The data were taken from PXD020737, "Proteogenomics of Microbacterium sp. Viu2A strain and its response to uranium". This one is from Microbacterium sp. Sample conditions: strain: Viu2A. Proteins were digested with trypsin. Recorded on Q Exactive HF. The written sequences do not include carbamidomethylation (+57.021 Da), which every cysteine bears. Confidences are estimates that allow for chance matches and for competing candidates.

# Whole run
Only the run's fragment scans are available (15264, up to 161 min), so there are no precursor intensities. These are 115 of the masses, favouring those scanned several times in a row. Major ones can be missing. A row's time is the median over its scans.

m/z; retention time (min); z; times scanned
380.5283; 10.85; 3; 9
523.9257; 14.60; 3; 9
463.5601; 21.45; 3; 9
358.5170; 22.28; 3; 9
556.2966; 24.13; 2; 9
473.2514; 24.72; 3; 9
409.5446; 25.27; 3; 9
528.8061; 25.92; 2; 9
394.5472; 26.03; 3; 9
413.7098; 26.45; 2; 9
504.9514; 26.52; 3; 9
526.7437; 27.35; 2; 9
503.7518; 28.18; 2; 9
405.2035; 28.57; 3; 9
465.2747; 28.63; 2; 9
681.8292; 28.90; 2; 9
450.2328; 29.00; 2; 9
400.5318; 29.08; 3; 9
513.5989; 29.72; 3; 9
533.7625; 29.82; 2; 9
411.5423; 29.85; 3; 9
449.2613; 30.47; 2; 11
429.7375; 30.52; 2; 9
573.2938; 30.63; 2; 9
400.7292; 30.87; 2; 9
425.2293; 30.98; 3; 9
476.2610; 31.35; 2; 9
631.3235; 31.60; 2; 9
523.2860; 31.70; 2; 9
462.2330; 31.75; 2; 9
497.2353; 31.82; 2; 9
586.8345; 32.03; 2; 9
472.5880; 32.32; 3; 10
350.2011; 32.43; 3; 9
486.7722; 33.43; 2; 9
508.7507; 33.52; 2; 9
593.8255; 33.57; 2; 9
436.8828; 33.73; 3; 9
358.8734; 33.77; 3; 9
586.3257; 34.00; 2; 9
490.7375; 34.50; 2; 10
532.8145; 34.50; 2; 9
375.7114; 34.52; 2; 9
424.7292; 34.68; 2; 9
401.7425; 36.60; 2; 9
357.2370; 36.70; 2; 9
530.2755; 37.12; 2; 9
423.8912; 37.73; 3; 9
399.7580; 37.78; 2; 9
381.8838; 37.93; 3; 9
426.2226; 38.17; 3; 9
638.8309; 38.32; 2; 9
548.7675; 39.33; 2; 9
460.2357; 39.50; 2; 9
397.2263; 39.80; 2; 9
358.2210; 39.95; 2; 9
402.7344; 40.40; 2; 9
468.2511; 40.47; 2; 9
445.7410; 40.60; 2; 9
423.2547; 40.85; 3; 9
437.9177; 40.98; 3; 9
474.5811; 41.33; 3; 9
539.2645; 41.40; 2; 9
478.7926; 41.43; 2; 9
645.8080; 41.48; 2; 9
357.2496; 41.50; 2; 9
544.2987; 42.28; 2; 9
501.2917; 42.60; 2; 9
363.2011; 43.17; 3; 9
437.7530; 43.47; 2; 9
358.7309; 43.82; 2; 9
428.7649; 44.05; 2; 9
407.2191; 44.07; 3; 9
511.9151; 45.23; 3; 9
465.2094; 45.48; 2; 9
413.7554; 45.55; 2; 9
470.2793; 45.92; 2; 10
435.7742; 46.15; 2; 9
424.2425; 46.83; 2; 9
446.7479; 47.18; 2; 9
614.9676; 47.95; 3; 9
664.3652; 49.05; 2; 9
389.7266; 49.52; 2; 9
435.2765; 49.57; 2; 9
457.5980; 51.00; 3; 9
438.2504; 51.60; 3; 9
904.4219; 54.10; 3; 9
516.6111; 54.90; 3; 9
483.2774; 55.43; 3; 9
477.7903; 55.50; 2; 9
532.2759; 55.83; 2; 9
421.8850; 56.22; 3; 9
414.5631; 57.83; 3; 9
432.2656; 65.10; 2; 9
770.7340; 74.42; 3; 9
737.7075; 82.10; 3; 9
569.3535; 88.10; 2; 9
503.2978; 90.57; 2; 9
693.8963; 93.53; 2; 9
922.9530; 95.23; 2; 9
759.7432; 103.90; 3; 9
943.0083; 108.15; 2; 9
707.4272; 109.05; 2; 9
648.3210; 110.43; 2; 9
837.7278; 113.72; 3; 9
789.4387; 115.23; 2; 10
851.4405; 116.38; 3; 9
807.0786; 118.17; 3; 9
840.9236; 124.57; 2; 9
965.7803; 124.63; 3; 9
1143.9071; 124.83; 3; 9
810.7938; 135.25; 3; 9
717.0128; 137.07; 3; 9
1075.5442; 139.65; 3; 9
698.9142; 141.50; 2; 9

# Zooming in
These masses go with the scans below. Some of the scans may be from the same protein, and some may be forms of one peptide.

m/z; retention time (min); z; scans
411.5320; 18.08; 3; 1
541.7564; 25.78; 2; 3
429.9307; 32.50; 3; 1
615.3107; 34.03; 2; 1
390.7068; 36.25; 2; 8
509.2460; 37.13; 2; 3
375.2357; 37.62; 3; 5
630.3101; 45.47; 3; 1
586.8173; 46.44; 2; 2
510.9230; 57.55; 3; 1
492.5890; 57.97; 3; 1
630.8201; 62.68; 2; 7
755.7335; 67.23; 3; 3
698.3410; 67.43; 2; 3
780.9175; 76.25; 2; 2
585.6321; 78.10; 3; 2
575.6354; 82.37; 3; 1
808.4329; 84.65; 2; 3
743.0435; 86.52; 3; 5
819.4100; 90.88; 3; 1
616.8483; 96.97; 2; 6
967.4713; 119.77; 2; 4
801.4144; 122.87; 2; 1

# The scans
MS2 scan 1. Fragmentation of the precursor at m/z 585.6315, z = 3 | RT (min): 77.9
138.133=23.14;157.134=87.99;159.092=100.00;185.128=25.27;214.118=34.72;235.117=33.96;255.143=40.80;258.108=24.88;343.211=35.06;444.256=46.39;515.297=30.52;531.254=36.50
Ion assignments:
343.211  y3 +APR
444.256  y4 +T
515.297  y5 +A
185.128  b2 +AL
255.143  y2-17
214.118  y4-17^2+
157.134  a2
258.108  internal-DAA
159.092  Imm-W
Match: ALDAAVAAQDGWAATAPR (weak, 60%); something else (weak, 40%)
From: NAD-dependent succinate-semialdehyde dehydrogenase (NMQ05_14295, A0ACD4B3R4, Microbacterium maritypicum), if the peptide is right

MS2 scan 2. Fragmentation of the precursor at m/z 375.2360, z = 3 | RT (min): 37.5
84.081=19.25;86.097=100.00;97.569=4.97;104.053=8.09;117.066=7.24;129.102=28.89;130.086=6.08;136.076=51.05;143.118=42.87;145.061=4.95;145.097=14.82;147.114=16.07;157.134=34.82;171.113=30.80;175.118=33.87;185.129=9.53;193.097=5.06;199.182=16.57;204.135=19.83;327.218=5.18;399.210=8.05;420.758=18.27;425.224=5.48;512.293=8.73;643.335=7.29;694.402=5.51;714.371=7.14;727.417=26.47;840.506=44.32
Ion assignments:
147.114  y1 +K
204.135  y2 +G
727.417  y7
840.506  y8 +L
420.758  y8^2+
171.113  b2 +VA
129.102  y1-18
130.086  y1-17
143.118  a2
157.134  internal-AI-28
185.129  internal-AI
425.224  internal-GRPN
84.081  Imm-K-17
86.097  Imm-L/I
Match: VAILGRPNVGK (very strong, 99%)
From: GTPase Der (der, A0A4Y4BCM1, Microbacterium maritypicum)
Probably mixed in: SGYTAMLSHR [z=3] - b2 145.061, y1 175.118, y3 399.210, y4 512.293, y5 643.335, y6 714.371

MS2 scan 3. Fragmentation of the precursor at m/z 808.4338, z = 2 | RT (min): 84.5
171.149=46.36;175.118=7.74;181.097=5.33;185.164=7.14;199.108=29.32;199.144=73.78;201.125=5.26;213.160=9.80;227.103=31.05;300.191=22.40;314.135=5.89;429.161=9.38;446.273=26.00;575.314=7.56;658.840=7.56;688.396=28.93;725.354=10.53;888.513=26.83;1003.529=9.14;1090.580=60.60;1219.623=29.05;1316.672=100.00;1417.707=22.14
Ion assignments:
175.118  y1 +R
446.273  y4 +GIT
575.314  y5 +E
688.396  y6 +L
888.513  y8 +SI
1003.529  y9 +D
1090.580  y10 +S
1219.623  y11 +E
1316.672  y12 +P
658.840  y12^2+
1417.707  y13 +T
199.144  b2 +VV
300.191  b3 +T
171.149  a2
181.097  internal-TP-18
199.108  internal-TP
201.125  internal-VT
227.103  internal-PE
314.135  internal-PES
429.161  internal-PESD
Match: VVTPESDSILEGITR (very strong, 99%)
From: branched-chain-amino-acid transaminase (ilvE, A0A4Y4B6E4, Microbacterium maritypicum)

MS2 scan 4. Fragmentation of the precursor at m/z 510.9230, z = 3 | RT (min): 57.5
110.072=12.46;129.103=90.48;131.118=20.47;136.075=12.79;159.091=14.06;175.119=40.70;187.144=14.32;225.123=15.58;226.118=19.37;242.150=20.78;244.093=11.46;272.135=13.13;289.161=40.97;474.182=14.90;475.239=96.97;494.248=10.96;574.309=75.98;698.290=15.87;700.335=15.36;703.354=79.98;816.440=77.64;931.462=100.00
Ion assignments:
175.119  y1 +R
289.161  y2 +N
475.239  y3 +W
574.309  y4 +V
703.354  y5 +E
816.440  y6 +L
931.462  y7 +D
242.150  b2 +IQ
272.135  y2-17
700.335  y11-18^2+
225.123  b2-17
244.093  internal-QD
474.182  internal-DDKD
159.091  Imm-W
Match: IQDDKDLEVWNR (very strong, 99%)
From: Class 1b ribonucleoside-diphosphate reductase subunit beta (nrdF, A0ACD4B3N1, Microbacterium maritypicum)

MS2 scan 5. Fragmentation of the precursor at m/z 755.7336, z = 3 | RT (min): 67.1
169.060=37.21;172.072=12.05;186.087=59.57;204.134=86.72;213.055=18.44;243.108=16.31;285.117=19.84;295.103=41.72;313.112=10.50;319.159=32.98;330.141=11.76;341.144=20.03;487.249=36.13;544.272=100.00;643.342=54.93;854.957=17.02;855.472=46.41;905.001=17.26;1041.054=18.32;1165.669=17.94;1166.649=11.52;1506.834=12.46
Ion assignments:
204.134  y2 +GK
319.159  y3 +D
487.249  y5 +PA
544.272  y6 +G
643.342  y7 +V
854.957  y17^2+
186.087  b2 +AN
243.108  b3 +G
330.141  b4 +S
169.060  b2-17
313.112  b4-17
172.072  internal-NG
341.144  internal-GPAD
Match: ANGSQVTVGVRPEDIVVGPADGK (strong, 90%)
From: Sn-glycerol-3-phosphate ABC transporter ATP-binding protein UgpC (ugpC, A0ACD4B422, Microbacterium maritypicum)

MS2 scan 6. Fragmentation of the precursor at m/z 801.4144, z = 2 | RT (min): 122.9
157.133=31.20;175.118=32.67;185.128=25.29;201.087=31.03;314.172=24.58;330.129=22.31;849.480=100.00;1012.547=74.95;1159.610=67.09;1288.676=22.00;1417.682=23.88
Ion assignments:
175.118  y1 +R
849.480  y7
1012.547  y8 +Y
1159.610  y9 +F
1417.682  y11 +EE
185.128  b2 +IA
314.172  b3 +E
157.133  a2
201.087  internal-AE
330.129  internal-AEE
Match: IAEEFYFSVLLDR (very strong, 99%)
From: Succinate--CoA ligase [ADP-forming] subunit beta (sucC, A0AAD3X1V0, Microbacterium maritypicum)

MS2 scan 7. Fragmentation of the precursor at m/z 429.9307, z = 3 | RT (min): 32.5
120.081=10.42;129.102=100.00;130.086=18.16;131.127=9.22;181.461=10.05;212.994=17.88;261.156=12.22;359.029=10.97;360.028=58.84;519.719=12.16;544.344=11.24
Ion assignments:
261.156  y2 +NK
544.344  y5 +LVA
129.102  y1-18
130.086  y1-17
120.081  Imm-F
Match: KSGKPVFLVANK (weak, 60%); something else (weak, 40%)
From: GTPase Der (der, A0A4Y4BCM1, Microbacterium maritypicum), if the peptide is right

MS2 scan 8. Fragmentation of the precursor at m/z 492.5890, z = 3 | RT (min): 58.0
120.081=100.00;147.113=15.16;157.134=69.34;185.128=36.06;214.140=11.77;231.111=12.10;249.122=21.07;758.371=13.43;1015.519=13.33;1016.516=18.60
Ion assignments:
147.113  y1 +K
758.371  y5
1015.519  y8 +GTV
185.128  b2 +LA
157.134  a2
120.081  Imm-F
Match: LAEFGTVYRYEK (strong, 90%)
From: Threonine--tRNA ligase (thrS, A0AAD3X8C7, Microbacterium maritypicum)

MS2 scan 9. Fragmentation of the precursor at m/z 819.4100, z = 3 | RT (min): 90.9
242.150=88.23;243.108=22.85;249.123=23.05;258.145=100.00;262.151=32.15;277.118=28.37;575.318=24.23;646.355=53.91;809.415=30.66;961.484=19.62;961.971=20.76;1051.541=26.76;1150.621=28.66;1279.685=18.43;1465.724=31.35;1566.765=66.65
Ion assignments:
262.151  y2 +SR
575.318  y5 +ALE
646.355  y6 +A
809.415  y7 +Y
1051.541  y9 +NK
1150.621  y10 +V
1279.685  y11 +E
1465.724  y13 +AD
1566.765  y14 +T
961.484  y18^2+
258.145  b3 +SGI
243.108  internal-GNA
249.123  internal-FE-28
277.118  internal-FE
Match: SGIFEGNALTADEVNKYAALESR selected as M+1 (strong, 90%)
From: 50S ribosomal protein L10 (rplJ, A0ACD4B453, Microbacterium maritypicum)

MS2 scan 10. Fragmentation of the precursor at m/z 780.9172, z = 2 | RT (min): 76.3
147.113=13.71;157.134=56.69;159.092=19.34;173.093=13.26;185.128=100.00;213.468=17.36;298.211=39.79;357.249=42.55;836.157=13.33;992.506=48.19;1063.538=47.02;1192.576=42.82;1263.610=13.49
Ion assignments:
147.113  y1 +K
357.249  y3 +PL
992.506  y9
1063.538  y10 +A
1192.576  y11 +E
1263.610  y12 +A
185.128  b2 +AL
298.211  b3 +L
157.134  a2
Match: ALLAEAGYTEANPLK (very strong, 99%)
From: ABC transporter substrate-binding protein (NMQ05_03915, A0ACD4B8U1, Microbacterium maritypicum)

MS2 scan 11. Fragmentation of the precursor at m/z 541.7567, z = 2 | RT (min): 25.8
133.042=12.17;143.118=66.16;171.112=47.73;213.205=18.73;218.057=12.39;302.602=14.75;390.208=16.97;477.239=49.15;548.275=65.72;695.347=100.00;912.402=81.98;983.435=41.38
Ion assignments:
390.208  y4
477.239  y5 +S
548.275  y6 +A
695.347  y7 +F
912.402  y9 +GC
983.435  y10 +A
171.112  b2 +VA
143.118  a2
218.057  internal-GC
133.042  Imm-C(cam)
Match: VAGCFASGTGR (very strong, 99%)
From: Glycine dehydrogenase (decarboxylating) (gcvP, A0AAJ5SK22, Microbacterium maritypicum)

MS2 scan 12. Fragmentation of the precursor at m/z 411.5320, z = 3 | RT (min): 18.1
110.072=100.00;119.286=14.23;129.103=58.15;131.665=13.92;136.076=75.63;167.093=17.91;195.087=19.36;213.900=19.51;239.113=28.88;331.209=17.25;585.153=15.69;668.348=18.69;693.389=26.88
Ion assignments:
331.209  y3 +GVR
668.348  y6 +EAH
239.113  b2 +TH
167.093  internal-HG-28
195.087  internal-HG
110.072  Imm-H
136.076  Imm-Y
Match: THYYEAHGVR (strong, 90%)
From: Purine-nucleoside phosphorylase (NMQ05_06340, A0ACD4BA13, Microbacterium maritypicum)

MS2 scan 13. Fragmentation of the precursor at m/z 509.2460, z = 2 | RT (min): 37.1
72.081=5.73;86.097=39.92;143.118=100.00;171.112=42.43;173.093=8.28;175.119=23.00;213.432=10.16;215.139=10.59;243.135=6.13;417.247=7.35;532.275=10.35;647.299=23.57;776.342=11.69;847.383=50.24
Ion assignments:
175.119  y1 +R
417.247  y3 +LE
532.275  y4 +D
647.299  y5 +D
776.342  y6 +E
847.383  y7 +A
171.112  b2 +GI
143.118  a2
215.139  internal-LE-28
243.135  internal-LE
86.097  Imm-L/I
Match: GIAEDDLER (very strong, 99%)
From: DNA polymerase III subunit gamma/tau (dnaX, A0A4Y4B545, Microbacterium maritypicum)

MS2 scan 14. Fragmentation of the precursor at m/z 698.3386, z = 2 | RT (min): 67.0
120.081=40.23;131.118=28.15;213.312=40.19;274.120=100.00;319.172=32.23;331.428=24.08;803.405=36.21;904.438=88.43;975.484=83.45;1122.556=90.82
Ion assignments:
319.172  y3 +GSR
803.405  y8
904.438  y9 +T
975.484  y10 +A
1122.556  y11 +F
274.120  b2 +LC
120.081  Imm-F
Match: LCFATLQAGDGSR (strong, 90%)
From: Lysine--tRNA ligase (lysS, A0ACD4B866, Microbacterium maritypicum)

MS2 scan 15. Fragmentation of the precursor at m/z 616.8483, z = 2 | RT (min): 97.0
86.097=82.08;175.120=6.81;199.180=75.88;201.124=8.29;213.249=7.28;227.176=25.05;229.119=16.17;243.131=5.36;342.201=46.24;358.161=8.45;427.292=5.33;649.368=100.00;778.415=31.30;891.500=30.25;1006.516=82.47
Ion assignments:
175.120  y1 +R
649.368  y5
778.415  y6 +E
891.500  y7 +L
1006.516  y8 +D
227.176  b2 +LL
342.201  b3 +D
199.180  a2
201.124  internal-LD-28
229.119  internal-LD
358.161  internal-DLE
86.097  Imm-L/I
Match: LLDLEPYLTR (very strong, 99%)
From: Sn-glycerol-3-phosphate ABC transporter ATP-binding protein UgpC (ugpC, A0ACD4B422, Microbacterium maritypicum)

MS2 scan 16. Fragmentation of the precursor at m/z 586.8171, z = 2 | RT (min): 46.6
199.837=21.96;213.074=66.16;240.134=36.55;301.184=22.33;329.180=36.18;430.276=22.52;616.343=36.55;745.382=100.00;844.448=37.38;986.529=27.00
Ion assignments:
430.276  y4
616.343  y6 +AD
745.382  y7 +E
844.448  y8 +V
986.529  y10 +AA
329.180  b4
240.134  b3-18
301.184  a4
Match: VSAAVEADIAAR (strong, 90%)
From: 3-isopropylmalate dehydrogenase (NMQ05_10030, A0ACD4B1X5, Microbacterium maritypicum)

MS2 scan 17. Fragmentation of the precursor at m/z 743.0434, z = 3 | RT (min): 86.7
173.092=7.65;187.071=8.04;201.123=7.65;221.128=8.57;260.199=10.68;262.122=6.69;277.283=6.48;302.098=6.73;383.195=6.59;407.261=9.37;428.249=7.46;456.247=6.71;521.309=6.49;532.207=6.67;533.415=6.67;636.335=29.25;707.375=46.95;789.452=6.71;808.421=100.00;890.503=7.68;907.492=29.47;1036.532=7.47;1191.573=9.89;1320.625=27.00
Ion assignments:
260.199  y2 +IK
407.261  y3 +F
521.309  y4 +N
636.335  y5 +D
707.375  y6 +A
808.421  y7 +T
907.492  y8 +V
1036.532  y9 +E
428.249  b4
789.452  b7 +LTF
890.503  b8 +T
1191.573  b11 +DGE
1320.625  b12 +E
173.092  internal-TA
187.071  internal-EG
201.123  internal-VT
302.098  internal-DGE
Match: IKEGLTFTDGEEVTADNFIK (very strong, 99%)
From: ABC transporter substrate-binding protein (F6W70_05415, A0AAD3ZZA7, Microbacterium maritypicum)

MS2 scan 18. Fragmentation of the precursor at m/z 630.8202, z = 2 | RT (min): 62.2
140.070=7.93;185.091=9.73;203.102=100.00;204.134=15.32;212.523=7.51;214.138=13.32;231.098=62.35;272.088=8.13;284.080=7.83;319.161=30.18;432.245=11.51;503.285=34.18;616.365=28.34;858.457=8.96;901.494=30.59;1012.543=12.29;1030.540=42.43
Ion assignments:
204.134  y2 +GK
319.161  y3 +D
432.245  y4 +L
503.285  y5 +A
616.365  y6 +I
901.494  y9 +GDI
1030.540  y10 +E
231.098  b2 +TE
203.102  a2
Match: TEEGDIIALDGK (very strong, 99%)
From: Succinate--CoA ligase [ADP-forming] subunit beta (sucC, A0AAD3X1V0, Microbacterium maritypicum)

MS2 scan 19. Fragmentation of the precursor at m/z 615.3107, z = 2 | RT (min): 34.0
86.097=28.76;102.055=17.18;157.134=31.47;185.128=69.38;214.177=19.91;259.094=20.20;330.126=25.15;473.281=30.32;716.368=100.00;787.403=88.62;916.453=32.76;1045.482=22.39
Ion assignments:
473.281  y4
716.368  y7 +GAD
787.403  y8 +A
916.453  y9 +E
1045.482  y10 +E
185.128  b2 +LA
157.134  a2
259.094  internal-EE
86.097  Imm-L/I
102.055  Imm-E
Match: LAEEAGADANLR (strong, 90%)
From: ATP-dependent helicase (NMQ05_11645, A0ACD4B2I9, Microbacterium maritypicum)

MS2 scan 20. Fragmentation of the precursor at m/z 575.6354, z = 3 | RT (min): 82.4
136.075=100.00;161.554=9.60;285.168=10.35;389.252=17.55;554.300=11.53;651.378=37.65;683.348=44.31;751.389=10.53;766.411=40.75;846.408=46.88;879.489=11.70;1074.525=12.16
Ion assignments:
389.252  y3 +LTR
651.378  y5 +YV
766.411  y6 +D
879.489  y7 +L
285.168  b3 +AGR
554.300  b6 +PTA
683.348  b7 +E
846.408  b8 +Y
1074.525  b10 +LD
136.075  Imm-Y
Match: AGRPTAEYLDYVLTR (very strong, 99%)
From: Protein translocase subunit SecY (secY, A0A4Y3QFW6, Microbacterium testaceum)

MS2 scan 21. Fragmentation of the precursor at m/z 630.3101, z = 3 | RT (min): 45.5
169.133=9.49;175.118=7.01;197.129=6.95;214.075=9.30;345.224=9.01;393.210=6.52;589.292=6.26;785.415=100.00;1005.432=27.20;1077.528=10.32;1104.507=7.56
Ion assignments:
175.118  y1 +R
345.224  y3 +AV
589.292  y5 +ED
785.415  y7 +PV
393.210  y7^2+
1005.432  b9
1104.507  b10 +V
169.133  internal-VP-28
197.129  internal-VP
Match: FRDGTQENGVPVEDAVR (strong, 90%)
From: Threonine--tRNA ligase (thrS, A0AAD3X8C7, Microbacterium maritypicum)

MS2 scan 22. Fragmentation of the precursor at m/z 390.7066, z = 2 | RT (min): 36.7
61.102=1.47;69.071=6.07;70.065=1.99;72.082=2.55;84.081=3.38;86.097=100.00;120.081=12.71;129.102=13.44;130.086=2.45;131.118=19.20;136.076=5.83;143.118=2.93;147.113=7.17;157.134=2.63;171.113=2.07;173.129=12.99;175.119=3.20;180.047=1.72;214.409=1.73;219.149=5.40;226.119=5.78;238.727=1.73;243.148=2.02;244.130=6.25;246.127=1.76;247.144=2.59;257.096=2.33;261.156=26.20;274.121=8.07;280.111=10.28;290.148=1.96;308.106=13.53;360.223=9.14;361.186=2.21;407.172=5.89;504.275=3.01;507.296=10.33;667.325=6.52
Ion assignments: nothing assigned
Match: unidentified

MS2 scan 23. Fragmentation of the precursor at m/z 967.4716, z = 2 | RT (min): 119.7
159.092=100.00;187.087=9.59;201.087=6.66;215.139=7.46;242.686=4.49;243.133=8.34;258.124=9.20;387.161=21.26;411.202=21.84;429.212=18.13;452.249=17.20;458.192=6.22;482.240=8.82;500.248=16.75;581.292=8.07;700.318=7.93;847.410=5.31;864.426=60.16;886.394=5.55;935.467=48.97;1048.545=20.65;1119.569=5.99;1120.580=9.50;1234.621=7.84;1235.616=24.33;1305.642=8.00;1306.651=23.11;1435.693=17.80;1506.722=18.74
Ion assignments:
452.249  y4
581.292  y5 +E
864.426  y7 +PW
935.467  y8 +A
1048.545  y9 +I
1119.569  y10 +A
1234.621  y11 +D
1305.642  y12 +A
243.133  b2 +EL
429.212  b3 +W
500.248  b4 +A
700.318  b6 +EA
886.394  b8 +DA
847.410  y7-17
411.202  b3-18
482.240  b4-18
215.139  a2
201.087  internal-AE
258.124  internal-WA
159.092  Imm-W
Match: ELWAEADAIAPWEGTFK (very strong, 99%)
From: ABC transporter substrate-binding protein (F6W70_05415, A0AAD3ZZA7, Microbacterium maritypicum)

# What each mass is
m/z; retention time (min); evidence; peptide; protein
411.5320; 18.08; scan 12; THYYEAHGVR; Purine-nucleoside phosphorylase (A0ACD4BA13)
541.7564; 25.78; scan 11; VAGCFASGTGR; gcvP
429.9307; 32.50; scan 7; KSGKPVFLVANK (uncertain); der, if the peptide is right
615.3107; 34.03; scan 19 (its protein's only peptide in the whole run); LAEEAGADANLR; ATP-dependent helicase (A0ACD4B2I9) (rests on one peptide)
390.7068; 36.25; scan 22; no label; -
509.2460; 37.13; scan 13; GIAEDDLER; dnaX
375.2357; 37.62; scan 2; VAILGRPNVGK; der
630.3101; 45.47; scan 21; FRDGTQENGVPVEDAVR; thrS
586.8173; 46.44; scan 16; VSAAVEADIAAR; 3-isopropylmalate dehydrogenase (A0ACD4B1X5)
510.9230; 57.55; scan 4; IQDDKDLEVWNR; nrdF
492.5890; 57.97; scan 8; LAEFGTVYRYEK; thrS
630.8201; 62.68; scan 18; TEEGDIIALDGK; sucC
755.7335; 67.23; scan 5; ANGSQVTVGVRPEDIVVGPADGK; ugpC
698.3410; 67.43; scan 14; LCFATLQAGDGSR; lysS
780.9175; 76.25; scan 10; ALLAEAGYTEANPLK; ABC transporter substrate-binding protein (A0ACD4B8U1)
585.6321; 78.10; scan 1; ALDAAVAAQDGWAATAPR (uncertain); NAD-dependent succinate-semialdehyde dehydrogenase (A0ACD4B3R4), if the peptide is right
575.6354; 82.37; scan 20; AGRPTAEYLDYVLTR; secY
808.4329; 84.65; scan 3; VVTPESDSILEGITR; ilvE
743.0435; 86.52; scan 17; IKEGLTFTDGEEVTADNFIK; ABC transporter substrate-binding protein (A0AAD3ZZA7)
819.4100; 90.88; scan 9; SGIFEGNALTADEVNKYAALESR selected as M+1; rplJ
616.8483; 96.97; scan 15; LLDLEPYLTR; ugpC
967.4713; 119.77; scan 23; ELWAEADAIAPWEGTFK; ABC transporter substrate-binding protein (A0AAD3ZZA7)
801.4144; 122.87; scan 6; IAEEFYFSVLLDR; sucC

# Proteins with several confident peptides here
- Scans 5 and 15: 2 peptides of Sn-glycerol-3-phosphate ABC transporter ATP-binding protein UgpC (ugpC, A0ACD4B422, Microbacterium maritypicum). These scans cover residues 122-131 and 270-292 of its 367 residues.
- Scans 6 and 18: 2 peptides of Succinate--CoA ligase [ADP-forming] subunit beta (sucC, A0AAD3X1V0, Microbacterium maritypicum). These scans cover residues 96-108 and 196-207 of its 388 residues.
- Scans 8 and 21: 2 peptides of Threonine--tRNA ligase (thrS, A0AAD3X8C7, Microbacterium maritypicum). These scans cover residues 369-380 and 627-643 of its 662 residues.
- Scans 17 and 23: 2 peptides of ABC transporter substrate-binding protein (F6W70_05415, A0AAD3ZZA7, Microbacterium maritypicum). These scans cover residues 113-132 and 377-393 of its 550 residues.